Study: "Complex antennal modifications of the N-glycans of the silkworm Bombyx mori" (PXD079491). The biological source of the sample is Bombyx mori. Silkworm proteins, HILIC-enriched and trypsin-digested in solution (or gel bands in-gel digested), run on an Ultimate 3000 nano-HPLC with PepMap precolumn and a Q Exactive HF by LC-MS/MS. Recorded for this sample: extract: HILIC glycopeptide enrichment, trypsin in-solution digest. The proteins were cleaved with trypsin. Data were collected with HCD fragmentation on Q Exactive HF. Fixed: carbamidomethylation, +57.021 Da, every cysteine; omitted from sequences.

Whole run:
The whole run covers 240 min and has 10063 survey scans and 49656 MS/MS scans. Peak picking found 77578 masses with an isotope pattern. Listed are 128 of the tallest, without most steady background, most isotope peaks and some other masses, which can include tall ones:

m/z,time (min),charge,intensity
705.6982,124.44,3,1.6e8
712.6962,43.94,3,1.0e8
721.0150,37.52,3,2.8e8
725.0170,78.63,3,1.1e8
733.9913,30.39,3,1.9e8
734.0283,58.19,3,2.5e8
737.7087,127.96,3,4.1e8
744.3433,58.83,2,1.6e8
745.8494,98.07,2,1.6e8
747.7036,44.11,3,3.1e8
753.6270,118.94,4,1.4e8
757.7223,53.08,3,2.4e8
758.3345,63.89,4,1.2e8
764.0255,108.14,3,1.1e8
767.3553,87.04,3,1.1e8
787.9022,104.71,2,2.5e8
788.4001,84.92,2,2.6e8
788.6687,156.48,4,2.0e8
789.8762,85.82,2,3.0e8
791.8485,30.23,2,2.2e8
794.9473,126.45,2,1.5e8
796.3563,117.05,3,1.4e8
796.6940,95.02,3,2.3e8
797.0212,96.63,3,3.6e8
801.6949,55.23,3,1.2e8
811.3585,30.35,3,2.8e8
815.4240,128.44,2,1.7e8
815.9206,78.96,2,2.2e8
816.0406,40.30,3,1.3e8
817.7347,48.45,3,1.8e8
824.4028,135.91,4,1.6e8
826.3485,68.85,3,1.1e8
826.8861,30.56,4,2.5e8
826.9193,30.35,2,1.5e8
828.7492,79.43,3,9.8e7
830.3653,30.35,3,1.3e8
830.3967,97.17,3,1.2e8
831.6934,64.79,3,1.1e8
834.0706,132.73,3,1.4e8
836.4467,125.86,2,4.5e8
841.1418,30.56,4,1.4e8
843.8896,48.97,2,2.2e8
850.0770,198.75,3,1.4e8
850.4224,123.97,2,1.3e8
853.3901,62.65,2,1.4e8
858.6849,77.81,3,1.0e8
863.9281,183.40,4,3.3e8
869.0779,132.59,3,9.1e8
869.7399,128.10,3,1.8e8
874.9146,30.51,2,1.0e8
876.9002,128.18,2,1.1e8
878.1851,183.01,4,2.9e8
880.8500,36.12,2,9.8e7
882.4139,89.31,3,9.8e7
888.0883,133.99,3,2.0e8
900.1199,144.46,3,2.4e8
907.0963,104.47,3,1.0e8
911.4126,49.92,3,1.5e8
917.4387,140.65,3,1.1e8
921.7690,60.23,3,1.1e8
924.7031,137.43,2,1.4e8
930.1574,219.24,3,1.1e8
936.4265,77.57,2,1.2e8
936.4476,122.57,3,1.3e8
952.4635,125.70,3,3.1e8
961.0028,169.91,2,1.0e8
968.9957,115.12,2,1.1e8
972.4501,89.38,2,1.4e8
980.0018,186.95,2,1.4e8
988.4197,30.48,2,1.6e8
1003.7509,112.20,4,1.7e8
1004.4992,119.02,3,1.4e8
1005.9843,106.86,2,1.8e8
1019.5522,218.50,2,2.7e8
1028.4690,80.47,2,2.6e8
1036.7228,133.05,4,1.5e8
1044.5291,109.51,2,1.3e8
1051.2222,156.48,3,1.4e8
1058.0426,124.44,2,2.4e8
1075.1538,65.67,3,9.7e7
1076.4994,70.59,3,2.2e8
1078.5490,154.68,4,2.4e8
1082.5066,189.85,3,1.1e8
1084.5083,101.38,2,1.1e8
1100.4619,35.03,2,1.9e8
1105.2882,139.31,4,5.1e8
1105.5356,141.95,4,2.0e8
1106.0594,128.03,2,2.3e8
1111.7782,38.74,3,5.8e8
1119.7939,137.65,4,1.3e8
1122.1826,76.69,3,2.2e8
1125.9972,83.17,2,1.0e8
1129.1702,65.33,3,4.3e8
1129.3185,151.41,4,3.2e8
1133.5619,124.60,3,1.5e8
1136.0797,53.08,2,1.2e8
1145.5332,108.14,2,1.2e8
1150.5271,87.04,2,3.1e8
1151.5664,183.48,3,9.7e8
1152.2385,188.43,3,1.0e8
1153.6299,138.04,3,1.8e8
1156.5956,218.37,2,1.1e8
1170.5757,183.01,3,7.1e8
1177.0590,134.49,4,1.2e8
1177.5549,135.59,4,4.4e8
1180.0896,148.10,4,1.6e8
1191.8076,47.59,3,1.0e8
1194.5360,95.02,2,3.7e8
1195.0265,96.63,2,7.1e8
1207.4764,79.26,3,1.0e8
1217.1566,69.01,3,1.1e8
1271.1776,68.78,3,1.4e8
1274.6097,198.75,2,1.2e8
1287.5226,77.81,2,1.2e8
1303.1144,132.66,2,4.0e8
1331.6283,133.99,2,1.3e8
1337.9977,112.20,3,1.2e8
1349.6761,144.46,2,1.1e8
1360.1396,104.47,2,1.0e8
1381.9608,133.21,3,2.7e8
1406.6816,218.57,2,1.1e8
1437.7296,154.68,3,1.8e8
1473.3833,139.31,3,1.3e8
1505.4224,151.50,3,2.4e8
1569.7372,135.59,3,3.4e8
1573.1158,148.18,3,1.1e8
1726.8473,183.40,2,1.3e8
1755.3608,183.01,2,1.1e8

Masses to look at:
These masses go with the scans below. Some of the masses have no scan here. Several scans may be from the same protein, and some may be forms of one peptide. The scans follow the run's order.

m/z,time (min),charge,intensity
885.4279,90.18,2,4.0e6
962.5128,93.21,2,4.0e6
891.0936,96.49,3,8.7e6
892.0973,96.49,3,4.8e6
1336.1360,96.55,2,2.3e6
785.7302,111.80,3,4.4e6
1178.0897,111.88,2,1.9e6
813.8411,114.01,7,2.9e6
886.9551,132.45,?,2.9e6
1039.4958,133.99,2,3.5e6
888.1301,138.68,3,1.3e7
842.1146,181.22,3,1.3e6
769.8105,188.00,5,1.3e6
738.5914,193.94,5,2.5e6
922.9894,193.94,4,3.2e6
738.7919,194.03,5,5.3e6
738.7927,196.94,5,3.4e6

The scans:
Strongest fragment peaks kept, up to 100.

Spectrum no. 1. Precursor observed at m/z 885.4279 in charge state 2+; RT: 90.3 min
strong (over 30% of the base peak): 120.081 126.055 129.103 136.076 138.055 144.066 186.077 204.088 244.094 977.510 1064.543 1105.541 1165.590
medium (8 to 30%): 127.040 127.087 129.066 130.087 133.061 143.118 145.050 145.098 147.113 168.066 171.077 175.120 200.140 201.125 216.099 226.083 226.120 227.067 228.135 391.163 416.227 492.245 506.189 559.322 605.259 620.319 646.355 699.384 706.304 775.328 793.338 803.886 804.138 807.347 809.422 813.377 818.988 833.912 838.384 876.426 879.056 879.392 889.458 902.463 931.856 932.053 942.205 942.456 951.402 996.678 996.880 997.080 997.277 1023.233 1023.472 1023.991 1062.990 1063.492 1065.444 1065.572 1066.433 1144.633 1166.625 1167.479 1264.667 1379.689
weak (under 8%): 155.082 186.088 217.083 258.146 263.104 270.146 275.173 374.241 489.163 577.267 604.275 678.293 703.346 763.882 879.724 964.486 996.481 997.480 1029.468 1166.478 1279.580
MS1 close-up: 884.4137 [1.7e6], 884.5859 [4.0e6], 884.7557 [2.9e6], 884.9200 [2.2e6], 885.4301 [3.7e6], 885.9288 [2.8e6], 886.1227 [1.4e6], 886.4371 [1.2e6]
Best hit: DQFDVTSPAYSGQVQK
Confidence: 99%
Peak identities: {"y9": 977.510, "b2": 244.094, "y11": 1165.590, "y10": 1064.543, "immonium F": 120.081, "y1-H2O": 129.103, "immonium Y": 136.076, "b4": 506.189, "y6": 646.355, "b5": 605.259, "y1": 147.113, "b7-H2O": 775.328, "y7": 809.422, "y13": 1379.689, "b2-NH3": 227.067, "b6": 706.304, "b3": 391.163, "y12": 1264.667, "b7": 793.338, "y5": 559.322, "precursor-H2O++": 876.426, "y1-NH3": 130.087, "a2": 216.099, "b2-H2O": 226.083, "y2": 275.173, "y2-NH3": 258.146, "y3": 374.241, "y14++": 763.882, "b4-NH3": 489.163, "PAYSGQ internal": 604.275, "a5": 577.267}

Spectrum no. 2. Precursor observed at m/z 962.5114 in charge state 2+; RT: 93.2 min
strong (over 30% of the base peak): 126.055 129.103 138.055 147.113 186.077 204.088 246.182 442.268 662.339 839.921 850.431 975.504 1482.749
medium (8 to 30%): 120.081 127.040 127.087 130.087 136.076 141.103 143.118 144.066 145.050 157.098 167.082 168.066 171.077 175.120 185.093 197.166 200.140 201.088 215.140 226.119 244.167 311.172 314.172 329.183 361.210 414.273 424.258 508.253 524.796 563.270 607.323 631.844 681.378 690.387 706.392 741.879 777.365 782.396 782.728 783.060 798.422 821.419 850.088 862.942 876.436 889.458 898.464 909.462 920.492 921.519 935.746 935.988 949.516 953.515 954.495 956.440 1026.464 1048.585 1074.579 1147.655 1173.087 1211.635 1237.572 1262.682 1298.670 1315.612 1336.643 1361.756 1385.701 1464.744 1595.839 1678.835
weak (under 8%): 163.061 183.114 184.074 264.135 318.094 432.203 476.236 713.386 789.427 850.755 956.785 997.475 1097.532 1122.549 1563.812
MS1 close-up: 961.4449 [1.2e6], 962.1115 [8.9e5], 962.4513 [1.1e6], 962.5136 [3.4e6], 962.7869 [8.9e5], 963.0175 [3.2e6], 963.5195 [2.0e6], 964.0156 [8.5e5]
Best hit: KAELPSSHVVVDVSDDVK
Confidence: 99%
Peak identities: {"y1-H2O": 129.103, "y14": 1482.749, "b4": 442.268, "y1": 147.113, "y2": 246.182, "y9": 975.504, "b16++": 839.921, "y6": 662.339, "a4": 414.273, "y1-NH3": 130.087, "b9": 949.516, "y14++": 741.879, "y7": 777.365, "y8": 876.436, "b12": 1262.682, "y5": 563.270, "b12++": 631.844, "b10": 1048.585, "y10": 1074.579, "b3": 329.183, "b16": 1678.835, "b11": 1147.655, "y3": 361.210, "y11": 1211.635, "y15++": 798.422, "b17++": 889.458, "b2": 200.140, "y17++": 898.464, "PSSHV internal": 508.253, "b3-H2O": 311.172, "PSSHVV internal": 607.323, "b13": 1361.756, "PS internal": 185.093, "y13": 1385.701, "y12": 1298.670, "a9": 921.519, "AEL internal": 314.172, "y16++": 862.942, "y14-H2O": 1464.744, "AE internal": 201.088, "b4-H2O": 424.258, "PS-CO internal": 157.098, "b13++": 681.378, "b10++": 524.796, "PS-H2O internal": 167.082, "y15": 1595.839, "b15": 1563.812, "b7": 713.386, "y4": 476.236, "SDD internal": 318.094, "b2-NH3": 183.114}

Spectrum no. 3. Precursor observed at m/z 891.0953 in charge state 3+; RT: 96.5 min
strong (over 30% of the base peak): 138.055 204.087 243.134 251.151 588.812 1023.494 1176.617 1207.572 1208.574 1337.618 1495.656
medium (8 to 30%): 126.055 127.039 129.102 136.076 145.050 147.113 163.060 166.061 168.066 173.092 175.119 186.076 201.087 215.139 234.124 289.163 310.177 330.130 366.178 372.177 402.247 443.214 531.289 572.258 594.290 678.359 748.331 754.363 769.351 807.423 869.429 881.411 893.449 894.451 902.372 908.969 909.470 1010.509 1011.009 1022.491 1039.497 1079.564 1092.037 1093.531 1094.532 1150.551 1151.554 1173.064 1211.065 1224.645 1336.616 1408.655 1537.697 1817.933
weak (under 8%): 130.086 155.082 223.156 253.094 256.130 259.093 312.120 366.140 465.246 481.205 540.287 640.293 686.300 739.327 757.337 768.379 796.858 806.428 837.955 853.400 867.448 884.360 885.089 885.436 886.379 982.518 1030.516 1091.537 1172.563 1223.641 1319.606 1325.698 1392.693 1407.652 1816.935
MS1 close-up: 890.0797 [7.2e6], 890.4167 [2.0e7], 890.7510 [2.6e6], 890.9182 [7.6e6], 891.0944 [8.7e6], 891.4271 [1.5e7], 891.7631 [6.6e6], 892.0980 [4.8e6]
Best hit: IHDVEPDKTEDSEPPLTTEDIYK
Confidence: 99%
Peak identities: {"y10++": 588.812, "y10": 1176.617, "b2": 251.151, "b13": 1495.656, "y9": 1079.564, "b13++": 748.331, "b5": 594.290, "y21++": 1211.065, "b3": 366.178, "y1-H2O": 129.102, "y13++": 754.363, "y7": 869.429, "immonium Y": 136.076, "y1": 147.113, "y2": 310.177, "y18++": 1039.497, "b14++": 796.858, "b4": 465.246, "a2": 223.156, "precursor-H2O+++": 885.089, "y12": 1392.693, "b13-H2O++": 739.327, "y9++": 540.287, "y1-NH3": 130.086, "y6": 768.379, "y8": 982.518, "HDVE internal": 481.205, "b11++": 640.293, "y22+++": 853.400}
Likely also present: LEEAEGGAESQFEINR/2 at m/z 889.92, with y1 175.119, b2 243.134, y2 289.163, b3 372.177, y3 402.247, b4 443.214, y4 531.289, b5 572.258, y5 678.359, b7 686.300, b8 757.337, b9 886.379, y7 893.449, y8 1022.491, y9 1093.531, y10 1150.551, y11 1207.572, y12 1336.616, y13 1407.652

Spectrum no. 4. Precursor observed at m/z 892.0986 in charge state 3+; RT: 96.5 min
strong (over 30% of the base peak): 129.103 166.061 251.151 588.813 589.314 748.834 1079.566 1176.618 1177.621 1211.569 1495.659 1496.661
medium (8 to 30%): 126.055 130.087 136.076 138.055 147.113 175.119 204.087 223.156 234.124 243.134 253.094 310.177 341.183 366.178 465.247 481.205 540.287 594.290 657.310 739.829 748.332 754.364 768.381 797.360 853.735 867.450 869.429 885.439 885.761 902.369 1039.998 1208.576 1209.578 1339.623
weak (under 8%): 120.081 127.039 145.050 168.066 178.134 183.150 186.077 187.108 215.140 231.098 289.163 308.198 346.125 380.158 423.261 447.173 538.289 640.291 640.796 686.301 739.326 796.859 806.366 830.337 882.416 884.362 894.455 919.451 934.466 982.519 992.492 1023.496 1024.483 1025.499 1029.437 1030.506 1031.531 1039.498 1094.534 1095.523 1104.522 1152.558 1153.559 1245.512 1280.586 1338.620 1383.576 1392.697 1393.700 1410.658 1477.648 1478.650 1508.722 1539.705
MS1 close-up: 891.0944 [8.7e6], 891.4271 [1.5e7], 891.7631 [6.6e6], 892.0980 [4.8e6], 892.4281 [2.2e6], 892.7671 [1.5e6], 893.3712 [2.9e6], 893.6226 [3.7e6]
Best hit: IHDVEPDKTEDSEPPLTTEDIYK at M+3
Confidence: 99%
Peak identities: {"y10++ M+1": 589.314, "y10++": 588.813, "y10 M+1": 1177.621, "y10": 1176.618, "b2": 251.151, "b13 M+1": 1496.661, "b13++ M+1": 748.834, "y9": 1079.566, "y1-H2O": 129.103, "b13": 1495.659, "b5": 594.290, "b3": 366.178, "b13++": 748.332, "immonium Y": 136.076, "y13++": 754.364, "y1": 147.113, "y2": 310.177, "y7": 869.429, "y18++ M+1": 1039.998, "a2": 223.156, "b4": 465.247, "y1-NH3": 130.087, "b14++ M+1": 797.360, "HD internal": 253.094, "PDK internal": 341.183, "HDVE internal": 481.205, "b13-H2O++ M+1": 739.829, "PLTTED internal": 657.310, "y9++": 540.287, "y6": 768.381, "y8": 982.519, "b14++": 796.859, "LT internal": 215.140, "y12 M+1": 1393.700, "y20++": 1153.559, "y3": 423.261, "b13-H2O M+1": 1478.650, "b13-H2O++": 739.326, "PDKTED internal": 686.301, "y12": 1392.697, "TED internal": 346.125, "b11++ M+1": 640.796, "b11++": 640.291, "y4": 538.289, "b7": 806.366, "y18++": 1039.498, "b8": 934.466, "b13-H2O": 1477.648, "PPL internal": 308.198, "TE internal": 231.098, "TTED internal": 447.173}

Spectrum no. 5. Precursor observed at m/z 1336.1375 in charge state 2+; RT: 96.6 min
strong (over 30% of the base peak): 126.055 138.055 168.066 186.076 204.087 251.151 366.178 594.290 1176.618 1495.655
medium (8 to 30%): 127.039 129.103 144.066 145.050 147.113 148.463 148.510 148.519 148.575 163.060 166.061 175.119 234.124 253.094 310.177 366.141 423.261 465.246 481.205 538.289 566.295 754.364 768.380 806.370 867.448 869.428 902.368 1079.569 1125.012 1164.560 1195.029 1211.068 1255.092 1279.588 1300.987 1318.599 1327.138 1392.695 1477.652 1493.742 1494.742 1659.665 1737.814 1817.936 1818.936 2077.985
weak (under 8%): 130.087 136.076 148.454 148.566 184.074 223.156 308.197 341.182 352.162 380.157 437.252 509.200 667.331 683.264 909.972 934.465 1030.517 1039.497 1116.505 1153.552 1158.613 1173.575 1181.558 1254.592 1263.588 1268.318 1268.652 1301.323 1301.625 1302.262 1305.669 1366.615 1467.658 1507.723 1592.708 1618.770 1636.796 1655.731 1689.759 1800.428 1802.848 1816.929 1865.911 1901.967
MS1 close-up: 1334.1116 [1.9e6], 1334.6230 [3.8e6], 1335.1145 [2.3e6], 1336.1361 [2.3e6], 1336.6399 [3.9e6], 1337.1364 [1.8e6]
The same neutral mass as scan 3, in a different charge state and at about the same time. The peaks in common include scan 3's y6, y7, y9, y10, y12, y13++, y18++ and y21++.
Best hit: IHDVEPDKTEDSEPPLTTEDIYK
Confidence: 99%
Peak identities: {"y10": 1176.618, "b5": 594.290, "b13": 1495.655, "b2": 251.151, "b3": 366.178, "y13++": 754.364, "b11": 1279.588, "b4": 465.246, "y2": 310.177, "y12": 1392.695, "y18": 2077.985, "precursor-H2O++": 1327.138, "y7": 869.428, "y1-H2O": 129.103, "b13-H2O": 1477.652, "y6": 768.380, "y4": 538.289, "HDVE internal": 481.205, "y3": 423.261, "y1": 147.113, "b7": 806.370, "y9": 1079.569, "b20++": 1125.012, "a5": 566.295, "y21++": 1211.068, "y15": 1737.814, "HD internal": 253.094, "b10": 1164.560, "immonium Y": 136.076, "y10-H2O": 1158.613, "PDK internal": 341.182, "b8": 934.465, "y5": 667.331, "b21++": 1181.558, "y13": 1507.723, "b16": 1802.848, "y18++": 1039.497, "y16": 1865.911, "a4": 437.252, "y1-NH3": 130.087, "b14": 1592.708, "y20++": 1153.552, "b12": 1366.615, "PPL internal": 308.197, "y11": 1305.669, "a13": 1467.658, "a2": 223.156, "b15": 1689.759, "b20-NH3++": 1116.505, "HDV internal": 352.162}

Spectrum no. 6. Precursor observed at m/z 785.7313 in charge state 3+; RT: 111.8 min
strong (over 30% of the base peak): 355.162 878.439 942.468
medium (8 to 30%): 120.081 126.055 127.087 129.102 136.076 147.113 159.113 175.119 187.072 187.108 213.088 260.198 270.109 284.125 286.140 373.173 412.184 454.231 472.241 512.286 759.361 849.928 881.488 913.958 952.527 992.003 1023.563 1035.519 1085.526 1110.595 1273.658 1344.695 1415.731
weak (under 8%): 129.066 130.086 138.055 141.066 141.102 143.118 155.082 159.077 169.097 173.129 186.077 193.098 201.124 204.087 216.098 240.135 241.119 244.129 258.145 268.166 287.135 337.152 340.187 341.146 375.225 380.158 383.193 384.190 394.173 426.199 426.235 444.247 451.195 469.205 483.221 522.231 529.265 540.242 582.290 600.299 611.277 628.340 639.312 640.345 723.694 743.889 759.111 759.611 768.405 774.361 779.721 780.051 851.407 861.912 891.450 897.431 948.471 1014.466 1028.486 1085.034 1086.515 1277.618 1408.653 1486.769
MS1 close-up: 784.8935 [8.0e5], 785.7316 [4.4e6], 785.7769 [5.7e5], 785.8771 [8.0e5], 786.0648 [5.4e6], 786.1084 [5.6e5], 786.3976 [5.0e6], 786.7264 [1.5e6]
Best hit: ADVSVGAGPDAAAYSAALQQHDIK
Confidence: 99%
Peak identities: {"y19++": 942.468, "b4-H2O": 355.162, "y17++": 878.439, "y10": 1110.595, "y11": 1273.658, "y12": 1344.695, "immonium Y": 136.076, "VS internal": 187.108, "VS-CO internal": 159.113, "y21++": 1035.519, "b5-H2O": 454.231, "b4": 373.173, "y20++": 992.003, "y16++": 849.928, "y18++": 913.958, "b3": 286.140, "y1-H2O": 129.102, "b2": 187.072, "y13": 1415.731, "GPD internal": 270.109, "PDA internal": 284.125, "y8": 952.527, "y9": 1023.563, "GP-CO internal": 127.087, "y1": 147.113, "y7": 881.488, "y4": 512.286, "PD internal": 213.088, "y2": 260.198, "b5": 472.241, "y6": 768.405, "AGPD internal": 341.146, "a2": 159.077, "VS-H2O internal": 169.097, "y1-NH3": 130.086, "precursor-NH3+++": 780.051, "y5": 640.345, "b7": 600.299, "a3": 258.145, "SVG internal": 244.129, "y3": 375.225, "b8-H2O": 639.312, "y14": 1486.769, "b6": 529.265, "b7-H2O": 582.290, "a5": 444.247, "y14++": 743.889, "GP internal": 155.082, "precursor-H2O+++": 779.721, "GA internal": 129.066, "PDAAA internal": 426.199}

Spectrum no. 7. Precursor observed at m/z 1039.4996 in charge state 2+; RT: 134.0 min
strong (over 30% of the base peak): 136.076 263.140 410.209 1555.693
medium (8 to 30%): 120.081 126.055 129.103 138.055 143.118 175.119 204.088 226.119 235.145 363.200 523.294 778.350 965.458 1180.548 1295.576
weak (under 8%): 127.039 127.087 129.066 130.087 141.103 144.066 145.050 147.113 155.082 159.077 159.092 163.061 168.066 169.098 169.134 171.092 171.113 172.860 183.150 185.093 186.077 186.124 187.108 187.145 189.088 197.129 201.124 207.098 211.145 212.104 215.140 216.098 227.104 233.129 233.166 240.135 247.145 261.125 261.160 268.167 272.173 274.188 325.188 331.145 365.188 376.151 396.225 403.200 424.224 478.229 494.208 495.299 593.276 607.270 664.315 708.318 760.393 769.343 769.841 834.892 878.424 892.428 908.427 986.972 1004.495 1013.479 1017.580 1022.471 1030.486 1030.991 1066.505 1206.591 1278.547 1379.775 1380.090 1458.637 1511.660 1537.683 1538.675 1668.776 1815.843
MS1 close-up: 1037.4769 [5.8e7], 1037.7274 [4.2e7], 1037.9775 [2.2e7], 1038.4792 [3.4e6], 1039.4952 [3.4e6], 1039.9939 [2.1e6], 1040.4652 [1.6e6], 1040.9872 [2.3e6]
Best hit: YVFLPYDNTSVATEDTSR
Confidence: 99%
Peak identities: {"y14": 1555.693, "b2": 263.140, "immonium Y": 136.076, "b3": 410.209, "a2": 235.145, "immonium F": 120.081, "y14++": 778.350, "y11": 1180.548, "b4": 523.294, "y12": 1295.576, "y1": 175.119, "y9": 965.458, "y3": 363.200, "VA-CO internal": 143.118, "y13": 1458.637, "y15++": 834.892, "PY-CO internal": 233.129, "y6": 708.318, "a4": 495.299, "FL-CO internal": 233.166, "precursor-H2O++ M+1": 1030.991, "y10": 1066.505, "SV internal": 187.108, "y16++": 908.427, "y14-NH3": 1538.675, "y8": 878.424, "y15": 1668.776, "SV-H2O internal": 169.098, "PYD internal": 376.151, "precursor-H2O++": 1030.486, "y14-H2O": 1537.683, "PY internal": 261.125, "y4": 478.229, "y14-NH3++": 769.841, "FL internal": 261.160, "LP-CO internal": 183.150, "y16": 1815.843, "VA internal": 171.113, "VF internal": 247.145, "y5": 607.270, "NT internal": 216.098, "y14-H2O++": 769.343, "TS internal": 189.088, "y12-NH3": 1278.547, "LP internal": 211.145}

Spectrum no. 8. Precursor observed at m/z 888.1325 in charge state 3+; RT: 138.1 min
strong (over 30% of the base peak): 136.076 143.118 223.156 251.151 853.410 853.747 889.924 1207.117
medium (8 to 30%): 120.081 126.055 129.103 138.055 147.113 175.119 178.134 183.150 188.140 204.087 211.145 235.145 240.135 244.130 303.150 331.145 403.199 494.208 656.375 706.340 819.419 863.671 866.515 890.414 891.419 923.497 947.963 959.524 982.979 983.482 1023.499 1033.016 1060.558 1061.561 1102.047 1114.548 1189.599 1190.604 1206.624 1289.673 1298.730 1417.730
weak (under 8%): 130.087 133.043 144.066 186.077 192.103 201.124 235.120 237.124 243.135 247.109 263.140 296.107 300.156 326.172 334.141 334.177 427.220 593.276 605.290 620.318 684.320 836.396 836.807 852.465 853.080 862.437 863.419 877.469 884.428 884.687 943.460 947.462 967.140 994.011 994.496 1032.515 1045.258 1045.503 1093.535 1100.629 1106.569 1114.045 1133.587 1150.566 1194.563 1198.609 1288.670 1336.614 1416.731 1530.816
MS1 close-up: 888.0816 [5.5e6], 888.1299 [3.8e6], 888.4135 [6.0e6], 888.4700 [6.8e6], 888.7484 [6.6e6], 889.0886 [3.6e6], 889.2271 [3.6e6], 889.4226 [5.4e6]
Best hit: HLPITDAADAQLQVEHAYVNTVTR
Confidence: 90%
Peak identities: {"b2": 251.151, "a2": 223.156, "immonium Y": 136.076, "y10 M+1": 1190.604, "y9 M+1": 1061.561, "y1": 175.119, "y10": 1189.599, "y9": 1060.558, "y22++": 1206.624, "y11 M+1": 1289.673, "y8": 923.497, "y7": 852.465, "y11": 1288.670, "PITD internal": 427.220, "AYV internal": 334.177, "y12": 1416.731}

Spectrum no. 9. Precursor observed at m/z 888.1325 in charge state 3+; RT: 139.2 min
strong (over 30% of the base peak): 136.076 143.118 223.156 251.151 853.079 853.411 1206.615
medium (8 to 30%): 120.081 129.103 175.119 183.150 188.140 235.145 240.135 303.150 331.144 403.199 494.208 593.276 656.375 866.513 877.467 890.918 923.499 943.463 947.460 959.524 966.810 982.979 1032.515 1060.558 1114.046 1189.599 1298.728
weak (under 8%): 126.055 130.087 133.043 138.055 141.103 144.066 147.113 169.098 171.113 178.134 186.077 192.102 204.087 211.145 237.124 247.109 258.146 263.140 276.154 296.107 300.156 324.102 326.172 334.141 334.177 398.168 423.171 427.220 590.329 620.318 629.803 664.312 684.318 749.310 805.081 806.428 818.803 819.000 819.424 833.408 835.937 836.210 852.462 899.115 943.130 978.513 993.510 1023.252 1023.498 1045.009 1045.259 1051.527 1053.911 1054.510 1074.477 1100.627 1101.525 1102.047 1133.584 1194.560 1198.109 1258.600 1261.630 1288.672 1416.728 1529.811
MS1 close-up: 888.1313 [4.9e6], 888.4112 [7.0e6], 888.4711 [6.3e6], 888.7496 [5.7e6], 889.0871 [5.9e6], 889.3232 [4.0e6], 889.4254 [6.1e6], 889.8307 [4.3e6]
The same precursor as scan 8. Recurring here: scan 8's y1, y7, y8, y9, y10, y11, y12 and y22++.
Best hit: HLPITDAADAQLQVEHAYVNTVTR
Confidence: 98%
Peak identities: {"b2": 251.151, "immonium Y": 136.076, "a2": 223.156, "y22++": 1206.615, "y10": 1189.599, "y9": 1060.558, "y8": 923.499, "y1": 175.119, "y7": 852.462, "y12": 1416.728, "y11": 1288.672, "AYV internal": 334.177, "y13": 1529.811, "y18++": 993.510, "PITD internal": 427.220, "y22-NH3++": 1198.109, "y5": 590.329}

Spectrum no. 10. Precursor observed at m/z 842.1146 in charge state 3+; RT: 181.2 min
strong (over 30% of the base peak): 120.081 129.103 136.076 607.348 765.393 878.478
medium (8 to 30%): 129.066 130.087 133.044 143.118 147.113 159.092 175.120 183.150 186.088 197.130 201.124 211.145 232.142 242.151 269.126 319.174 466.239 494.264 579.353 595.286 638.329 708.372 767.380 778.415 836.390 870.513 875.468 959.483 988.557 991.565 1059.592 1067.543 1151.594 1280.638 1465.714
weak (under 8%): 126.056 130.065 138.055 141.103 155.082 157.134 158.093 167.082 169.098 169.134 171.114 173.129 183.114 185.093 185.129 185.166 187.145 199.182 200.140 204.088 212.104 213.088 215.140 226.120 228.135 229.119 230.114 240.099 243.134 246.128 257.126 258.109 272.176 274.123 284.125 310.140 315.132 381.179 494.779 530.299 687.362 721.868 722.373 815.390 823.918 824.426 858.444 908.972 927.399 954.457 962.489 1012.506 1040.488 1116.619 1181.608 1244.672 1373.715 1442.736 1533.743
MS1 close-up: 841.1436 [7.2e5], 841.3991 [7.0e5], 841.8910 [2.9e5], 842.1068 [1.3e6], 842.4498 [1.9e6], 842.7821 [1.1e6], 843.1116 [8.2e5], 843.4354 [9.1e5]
Best hit: LPPDALPGNLAGQECILGLEFSGR
Confidence: 95%
Peak identities: {"y7": 765.393, "b6": 607.348, "y8": 878.478, "immonium F": 120.081, "y5": 595.286, "y10": 1151.594, "b5": 494.264, "y1": 175.120, "y4": 466.239, "b9": 875.468, "y9": 991.565, "y6": 708.372, "y18++": 959.483, "b11": 1059.592, "y11": 1280.638, "LG-CO internal": 143.118, "a2": 183.150, "a6": 579.353, "immonium C(cam)": 133.044, "b10": 988.557, "y2": 232.142, "y13": 1465.714, "y3": 319.174, "LAG internal": 242.151, "GQ internal": 186.088, "AG internal": 129.066, "b2": 211.145, "PGN internal": 269.126, "LG internal": 171.114, "NL-CO internal": 200.140, "LE-CO internal": 215.140, "b14": 1373.715, "PD-CO internal": 185.093, "b13": 1244.672, "QE internal": 258.109, "PPDA internal": 381.179, "PD internal": 213.088, "AL-CO internal": 157.134, "CI-CO internal": 246.128, "y1-NH3": 158.093, "NL internal": 228.135, "PG internal": 155.082, "GQE internal": 315.132, "b12": 1116.619, "PPD internal": 310.140, "b9-NH3": 858.444, "PDA internal": 284.125, "AGQ internal": 257.126, "AL internal": 185.129, "LE internal": 243.134, "QE-H2O internal": 240.099, "QE-CO internal": 230.114, "CI internal": 274.123, "b15": 1533.743}

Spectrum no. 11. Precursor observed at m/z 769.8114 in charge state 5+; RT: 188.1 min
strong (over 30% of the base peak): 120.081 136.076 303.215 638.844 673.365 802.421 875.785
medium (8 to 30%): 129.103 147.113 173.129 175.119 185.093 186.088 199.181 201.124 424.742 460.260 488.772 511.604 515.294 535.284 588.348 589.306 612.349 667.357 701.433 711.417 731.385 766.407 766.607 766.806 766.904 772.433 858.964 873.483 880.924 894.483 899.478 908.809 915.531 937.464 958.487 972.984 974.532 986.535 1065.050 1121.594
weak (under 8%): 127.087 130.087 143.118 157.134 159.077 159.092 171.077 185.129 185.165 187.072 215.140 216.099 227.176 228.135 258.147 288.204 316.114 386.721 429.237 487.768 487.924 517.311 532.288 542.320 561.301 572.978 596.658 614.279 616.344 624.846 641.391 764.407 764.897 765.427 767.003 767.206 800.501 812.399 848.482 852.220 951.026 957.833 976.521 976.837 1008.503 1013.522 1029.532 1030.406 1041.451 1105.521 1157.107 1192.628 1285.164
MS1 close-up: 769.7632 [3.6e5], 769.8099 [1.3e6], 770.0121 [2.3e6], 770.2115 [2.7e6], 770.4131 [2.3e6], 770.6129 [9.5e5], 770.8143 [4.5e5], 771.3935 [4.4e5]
Best hit: RGDAVLVHAGSGGVGQAAIAIALHAGCDVFTTVGTPDKR
Confidence: 99%
Peak identities: {"immonium F": 120.081, "y6": 673.365, "b18++": 802.421, "y2": 303.215, "b28+++": 875.785, "b14++": 638.844, "b7": 711.417, "b16++": 731.385, "b17++": 766.904, "y8": 873.483, "y7": 772.433, "y9": 974.532, "b20++": 894.483, "b29+++": 908.809, "y10": 1121.594, "y1": 175.119, "b8++": 424.742, "b17+++": 511.604, "y16++": 880.924, "b13++": 589.306, "b19++": 858.964, "TV internal": 201.124, "y20++": 1065.050, "y4": 515.294, "b9++": 460.260, "b15++": 667.357, "TV-CO internal": 173.129, "b18+++": 535.284, "precursor-NH3^5 M+2": 766.806, "GQ internal": 186.088, "y18++": 972.984, "y17++": 937.464, "precursor-NH3^5 M+1": 766.607, "precursor-NH3^5": 766.407, "b6": 612.349, "b10++": 488.772, "b22++": 986.535, "AGS internal": 216.099, "y5": 616.344, "precursor-NH3^5 M+3": 767.003, "y19++": 1029.532, "y23++": 1192.628, "AI-CO internal": 157.134, "y15++": 812.399, "b8": 848.482, "y7++": 386.721, "b30+++": 957.833, "GT internal": 159.077, "DA internal": 187.072, "y10++": 561.301, "b11++": 532.288, "y25++": 1285.164, "b19+++": 572.978, "y22++": 1157.107, "b16+++": 487.924, "b21++": 951.026, "AI internal": 185.129, "TVG internal": 258.147, "y9++": 487.768, "b20+++": 596.658}

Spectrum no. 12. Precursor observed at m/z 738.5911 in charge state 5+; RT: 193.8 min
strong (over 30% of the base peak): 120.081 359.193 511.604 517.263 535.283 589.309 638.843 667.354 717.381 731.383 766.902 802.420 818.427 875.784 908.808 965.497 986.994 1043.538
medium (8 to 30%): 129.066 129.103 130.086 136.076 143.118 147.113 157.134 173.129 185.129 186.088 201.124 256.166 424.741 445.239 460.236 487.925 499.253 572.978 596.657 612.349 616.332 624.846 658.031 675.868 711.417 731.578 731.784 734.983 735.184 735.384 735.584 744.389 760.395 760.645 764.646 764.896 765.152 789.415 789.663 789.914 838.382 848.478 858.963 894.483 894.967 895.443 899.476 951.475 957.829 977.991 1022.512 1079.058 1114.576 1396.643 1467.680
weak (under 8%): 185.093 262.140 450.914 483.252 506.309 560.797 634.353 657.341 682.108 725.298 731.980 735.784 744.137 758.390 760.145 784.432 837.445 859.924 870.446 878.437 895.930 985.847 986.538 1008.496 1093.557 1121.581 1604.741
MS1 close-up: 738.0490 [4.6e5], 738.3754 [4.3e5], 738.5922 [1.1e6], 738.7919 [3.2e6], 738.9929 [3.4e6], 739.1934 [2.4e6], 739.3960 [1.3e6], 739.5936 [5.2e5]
Against scan 11, the neutral mass is about 156.10 Da lighter. Recurring here: that scan's b19++, b19+++, b20++, b20+++, b22++, b28+++, b29+++ and b30+++. Moved by the same mass: scan 11's y2 to 147.113 (y1 here), y4 to 359.193 (y3 here), y5 to 460.236 (y4 here), y6 to 517.263 (y5 here), y7 to 616.332 (y6 here).
Best hit: RGDAVLVHAGSGGVGQAAIAIALHAGCDVFTTVGTPDK
Confidence: 99%
Peak identities: {"immonium F": 120.081, "b14++": 638.843, "b18++": 802.420, "b16++": 731.383, "b13++": 589.309, "b28+++": 875.784, "b17++": 766.902, "y3": 359.193, "b17+++": 511.604, "y19++": 986.994, "b29+++": 908.808, "y5": 517.263, "y9": 965.497, "b15++": 667.354, "y8": 818.427, "y7": 717.381, "y20++": 1043.538, "b18+++": 535.283, "y18++": 951.475, "y6": 616.332, "precursor-NH3^5": 735.184, "precursor-NH3^5 M+1": 735.384, "GQ internal": 186.088, "b7": 711.417, "b20++": 894.483, "y21++": 1079.058, "y4": 460.236, "y1-H2O": 129.103, "b20+++": 596.657, "precursor-NH3^5 M+2": 735.584, "b19+++": 572.978, "b16+++": 487.925, "y1": 147.113, "precursor-H2O^5": 734.983, "b19++": 858.963, "b15+++": 445.239, "AI-CO internal": 157.134, "b8++": 424.741, "y14": 1467.680, "y13": 1396.643, "y22++": 1114.576, "b8": 848.478, "AAI internal": 256.166, "AG internal": 129.066, "AI internal": 185.129, "y19-H2O++": 977.991, "y1-NH3": 130.086, "b30+++": 957.829, "TV-CO internal": 173.129, "b22+++": 658.031, "TV internal": 201.124, "b6": 612.349, "b21+++": 634.353, "y9++": 483.252, "b22++": 986.538, "y2": 262.140, "precursor-NH3^5 M+3": 735.784, "y15": 1604.741, "b12++": 560.797, "b27+++": 837.445, "b17-NH3++": 758.390}

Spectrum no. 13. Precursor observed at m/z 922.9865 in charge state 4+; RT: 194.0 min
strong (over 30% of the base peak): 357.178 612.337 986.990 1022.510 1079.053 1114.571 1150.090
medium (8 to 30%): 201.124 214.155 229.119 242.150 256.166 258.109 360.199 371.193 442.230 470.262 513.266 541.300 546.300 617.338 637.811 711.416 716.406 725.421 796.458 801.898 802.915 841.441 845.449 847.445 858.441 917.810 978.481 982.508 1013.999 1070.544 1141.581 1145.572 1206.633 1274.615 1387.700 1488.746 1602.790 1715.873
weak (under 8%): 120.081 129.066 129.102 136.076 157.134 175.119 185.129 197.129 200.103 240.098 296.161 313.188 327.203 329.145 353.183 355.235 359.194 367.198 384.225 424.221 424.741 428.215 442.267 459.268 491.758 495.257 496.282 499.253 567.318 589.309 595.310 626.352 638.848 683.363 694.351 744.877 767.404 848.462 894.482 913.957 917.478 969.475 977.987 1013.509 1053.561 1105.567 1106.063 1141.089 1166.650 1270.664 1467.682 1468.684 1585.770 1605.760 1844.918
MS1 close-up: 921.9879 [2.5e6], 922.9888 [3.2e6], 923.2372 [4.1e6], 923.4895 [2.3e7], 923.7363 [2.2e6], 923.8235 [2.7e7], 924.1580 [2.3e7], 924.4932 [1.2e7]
The same neutral mass as scan 12, at another charge and at about the same time. The peaks in common include scan 12's b13++, b14++, b20++, y3, y14, y19++, y21++ and y22++.
Best hit: RGDAVLVHAGSGGVGQAAIAIALHAGCDVFTTVGTPDK
Confidence: 90%
Peak identities: {"y22++": 1114.571, "y21++": 1079.053, "y19++": 986.990, "b6": 612.337, "y19-NH3++": 978.481, "b7": 711.416, "AAI internal": 256.166, "y4-H2O": 442.230, "y21-NH3++": 1070.544, "y3": 359.194, "y22-NH3++": 1106.063, "b8++": 424.741, "immonium F": 120.081, "y19-H2O++": 977.987, "QAAI internal": 384.225, "b13++": 589.309, "b8": 848.462, "b20++": 894.482, "b14++": 638.848, "AAIA internal": 327.203, "y14 M+1": 1468.684, "y1-H2O": 129.102, "b26-H2O++": 1166.650, "y14": 1467.682, "y22-H2O++": 1105.567}

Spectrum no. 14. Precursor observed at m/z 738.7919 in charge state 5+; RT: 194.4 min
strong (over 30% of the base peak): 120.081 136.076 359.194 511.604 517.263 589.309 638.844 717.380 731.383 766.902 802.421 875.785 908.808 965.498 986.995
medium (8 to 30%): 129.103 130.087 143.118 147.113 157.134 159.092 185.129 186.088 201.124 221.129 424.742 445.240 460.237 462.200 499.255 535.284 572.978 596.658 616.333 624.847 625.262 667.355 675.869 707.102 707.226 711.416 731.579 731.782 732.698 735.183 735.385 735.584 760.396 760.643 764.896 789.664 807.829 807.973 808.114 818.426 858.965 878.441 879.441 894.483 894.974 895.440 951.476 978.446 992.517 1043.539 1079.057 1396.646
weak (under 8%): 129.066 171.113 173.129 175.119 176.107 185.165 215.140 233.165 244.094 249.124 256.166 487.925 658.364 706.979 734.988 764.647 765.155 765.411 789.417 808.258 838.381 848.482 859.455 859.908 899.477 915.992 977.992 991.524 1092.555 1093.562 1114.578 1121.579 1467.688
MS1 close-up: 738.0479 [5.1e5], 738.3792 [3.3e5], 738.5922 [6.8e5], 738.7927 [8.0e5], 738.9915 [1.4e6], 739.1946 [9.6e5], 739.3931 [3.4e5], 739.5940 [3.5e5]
Best hit: RGDAVLVHAGSGGVGQAAIAIALHAGCDVFTTVGTPDK at M+1
Confidence: 99%
Peak identities: {"immonium F": 120.081, "b14++": 638.844, "b18++": 802.421, "b16++": 731.383, "b13++": 589.309, "b28+++": 875.785, "b17++": 766.902, "y3": 359.194, "y19++": 986.995, "b17+++": 511.604, "y5": 517.263, "b29+++": 908.808, "y9": 965.498, "y7": 717.380, "b15++": 667.355, "y8": 818.426, "y1-H2O": 129.103, "y20++": 1043.539, "y18++": 951.476, "precursor-NH3^5 M+1": 735.385, "b18+++": 535.284, "GQ internal": 186.088, "y6": 616.333, "y1": 147.113, "precursor-NH3^5": 735.183, "precursor-NH3^5 M+2": 735.584, "b20++": 894.483, "b7": 711.416, "AV-CO internal": 143.118, "y4": 460.237, "TV internal": 201.124, "AI-CO internal": 157.134, "y21++": 1079.057, "b20+++": 596.658, "b19+++": 572.978, "y1-NH3": 130.087, "b19++": 858.965, "b15+++": 445.240, "FT-CO internal": 221.129, "b8++": 424.742, "y13": 1396.646, "AI internal": 185.129, "precursor-H2O^5": 734.988, "y14": 1467.688, "b8": 848.482, "b16+++": 487.925, "AG internal": 129.066, "TV-CO internal": 173.129, "GDA internal": 244.094, "AAI internal": 256.166, "FT internal": 249.124, "AV internal": 171.113, "y19-H2O++": 977.992, "y22++": 1114.578}

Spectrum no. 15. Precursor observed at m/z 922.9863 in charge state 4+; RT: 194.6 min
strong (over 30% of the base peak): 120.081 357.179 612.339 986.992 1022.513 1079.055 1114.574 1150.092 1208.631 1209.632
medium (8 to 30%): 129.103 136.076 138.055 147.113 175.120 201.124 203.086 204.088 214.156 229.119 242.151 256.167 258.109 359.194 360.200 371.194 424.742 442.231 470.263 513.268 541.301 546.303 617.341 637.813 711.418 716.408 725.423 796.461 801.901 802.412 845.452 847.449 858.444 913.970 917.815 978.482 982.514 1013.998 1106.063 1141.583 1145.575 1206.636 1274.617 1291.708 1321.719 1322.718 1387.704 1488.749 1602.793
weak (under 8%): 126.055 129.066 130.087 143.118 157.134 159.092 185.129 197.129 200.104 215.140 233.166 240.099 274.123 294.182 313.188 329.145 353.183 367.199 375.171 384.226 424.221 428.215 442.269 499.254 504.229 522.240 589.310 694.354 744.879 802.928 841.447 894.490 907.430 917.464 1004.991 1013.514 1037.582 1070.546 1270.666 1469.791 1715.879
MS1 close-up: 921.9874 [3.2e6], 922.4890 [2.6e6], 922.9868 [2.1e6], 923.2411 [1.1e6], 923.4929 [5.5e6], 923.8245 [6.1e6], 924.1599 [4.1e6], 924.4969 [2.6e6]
The same precursor as scan 13. Shared peaks include that scan's b7, b8++, b13++, b20++, y3, y19++, y21++ and y22++.
Best hit: RGDAVLVHAGSGGVGQAAIAIALHAGCDVFTTVGTPDK
Confidence: 90%
Peak identities: {"y22++": 1114.574, "y21++": 1079.055, "immonium F": 120.081, "y19++": 986.992, "b6": 612.339, "y1-H2O": 129.103, "y19-NH3++": 978.482, "b18++": 802.412, "y1": 147.113, "b7": 711.418, "AAI internal": 256.167, "y4-H2O": 442.231, "y22-NH3++": 1106.063, "b8++": 424.742, "y3": 359.194, "y21-NH3++": 1070.546, "y1-NH3": 130.087, "b20++": 894.490, "b13++": 589.310, "QAAI internal": 384.226}

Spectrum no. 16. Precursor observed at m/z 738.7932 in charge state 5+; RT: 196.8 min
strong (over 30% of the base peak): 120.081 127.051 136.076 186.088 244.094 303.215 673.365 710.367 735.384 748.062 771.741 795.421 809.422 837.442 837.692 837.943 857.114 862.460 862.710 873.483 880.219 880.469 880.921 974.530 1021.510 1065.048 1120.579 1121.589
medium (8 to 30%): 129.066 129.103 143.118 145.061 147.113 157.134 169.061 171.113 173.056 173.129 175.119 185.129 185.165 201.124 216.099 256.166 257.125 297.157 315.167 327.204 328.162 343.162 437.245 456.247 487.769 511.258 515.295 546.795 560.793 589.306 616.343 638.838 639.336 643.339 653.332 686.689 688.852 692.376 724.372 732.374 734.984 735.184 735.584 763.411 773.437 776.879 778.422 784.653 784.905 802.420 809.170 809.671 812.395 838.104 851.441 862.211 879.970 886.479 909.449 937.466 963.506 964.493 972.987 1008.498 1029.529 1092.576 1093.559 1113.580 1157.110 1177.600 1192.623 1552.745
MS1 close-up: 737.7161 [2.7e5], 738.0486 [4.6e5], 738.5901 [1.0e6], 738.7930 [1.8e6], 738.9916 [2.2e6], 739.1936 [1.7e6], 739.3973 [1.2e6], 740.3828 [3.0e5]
Best hit: GDAVLVHAGSGGVGQAAIAIALHAGCDVFTTVGTPDKR at M+1
Confidence: 99%
Peak identities: {"immonium F": 120.081, "y6": 673.365, "y25+++": 857.114, "b12": 1021.510, "y2": 303.215, "y10": 1121.589, "y22+++": 771.741, "b3": 244.094, "y23+++": 795.421, "y20++": 1065.048, "y9": 974.530, "GQ internal": 186.088, "b13": 1120.579, "y8": 873.483, "y21+++": 748.062, "y20+++": 710.367, "y16++": 880.921, "precursor-NH3^5 M+1": 735.384, "b4": 343.162, "b2": 173.056, "y18++": 972.987, "precursor-NH3^5": 735.184, "b16++": 688.852, "precursor-NH3^5 M+2": 735.584, "y17++": 937.466, "y1": 175.119, "AI-CO internal": 157.134, "GQA internal": 257.125, "b14": 1177.600, "b13++": 560.793, "y19++": 1029.529, "AAI internal": 256.166, "y4": 515.295, "y23++": 1192.623, "AI internal": 185.129, "AV-CO internal": 143.118, "y24+++": 838.104, "precursor-H2O^5": 734.984, "a4": 315.167, "y15++": 812.395, "b11": 964.493, "b12++": 511.258, "a2": 145.061, "b5": 456.247, "b14++": 589.306, "b15++": 653.332, "y22++": 1157.110, "y19+++": 686.689, "y5": 616.343, "AAIA internal": 327.204, "a3": 216.099, "AG internal": 129.066, "y9++": 487.769, "y14++": 776.879, "b8": 763.411, "TV-CO internal": 173.129, "TV internal": 201.124, "AV internal": 171.113, "y8++": 437.245, "b17++": 724.372, "a13": 1092.576, "b7": 692.376, "GQAA internal": 328.162, "y14": 1552.745, "b9-H2O": 802.420}

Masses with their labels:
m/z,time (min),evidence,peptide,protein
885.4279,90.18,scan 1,DQFDVTSPAYSGQVQK,Fatty acid synthase (A0A8R2R2F9)
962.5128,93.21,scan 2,KAELPSSHVVVDVSDDVK,Fatty acid synthase (A0A8R2R2F9)
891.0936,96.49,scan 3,IHDVEPDKTEDSEPPLTTEDIYK,Fatty acid synthase (A0A8R2R2F9)
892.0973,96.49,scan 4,IHDVEPDKTEDSEPPLTTEDIYK at M+3,Fatty acid synthase (A0A8R2R2F9)
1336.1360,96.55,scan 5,IHDVEPDKTEDSEPPLTTEDIYK,Fatty acid synthase (A0A8R2R2F9)
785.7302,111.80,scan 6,ADVSVGAGPDAAAYSAALQQHDIK,Fatty acid synthase (A0A8R2R2F9)
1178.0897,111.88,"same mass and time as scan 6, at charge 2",ADVSVGAGPDAAAYSAALQQHDIK,Fatty acid synthase (A0A8R2R2F9)
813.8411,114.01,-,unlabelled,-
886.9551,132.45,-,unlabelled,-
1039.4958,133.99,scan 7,YVFLPYDNTSVATEDTSR,Fatty acid synthase (A0A8R2R2F9)
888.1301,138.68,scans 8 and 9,HLPITDAADAQLQVEHAYVNTVTR,Fatty acid synthase (A0A8R2R2F9)
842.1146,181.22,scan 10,LPPDALPGNLAGQECILGLEFSGR,Fatty acid synthase (A0A8R2R2F9)
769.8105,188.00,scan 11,RGDAVLVHAGSGGVGQAAIAIALHAGCDVFTTVGTPDKR,Fatty acid synthase (A0A8R2R2F9)
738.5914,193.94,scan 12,RGDAVLVHAGSGGVGQAAIAIALHAGCDVFTTVGTPDK,Fatty acid synthase (A0A8R2R2F9)
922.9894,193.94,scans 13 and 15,RGDAVLVHAGSGGVGQAAIAIALHAGCDVFTTVGTPDK,Fatty acid synthase (A0A8R2R2F9)
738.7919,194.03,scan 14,RGDAVLVHAGSGGVGQAAIAIALHAGCDVFTTVGTPDK at M+1,Fatty acid synthase (A0A8R2R2F9)
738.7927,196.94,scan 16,GDAVLVHAGSGGVGQAAIAIALHAGCDVFTTVGTPDKR at M+1,Fatty acid synthase (A0A8R2R2F9)

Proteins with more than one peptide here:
- Scans 1, 2, 3, 4, 5, 6, 7, 8, 9, 10, 11, 12, 13, 14, 15 and 16: 10 peptides of Fatty acid synthase (A0A8R2R2F9). These scans cover residues 976-998, 1118-1135, 1188-1211, 1298-1315, 1373-1388, 1405-1428, 1475-1498 and 1559-1597 of its 2393 residues.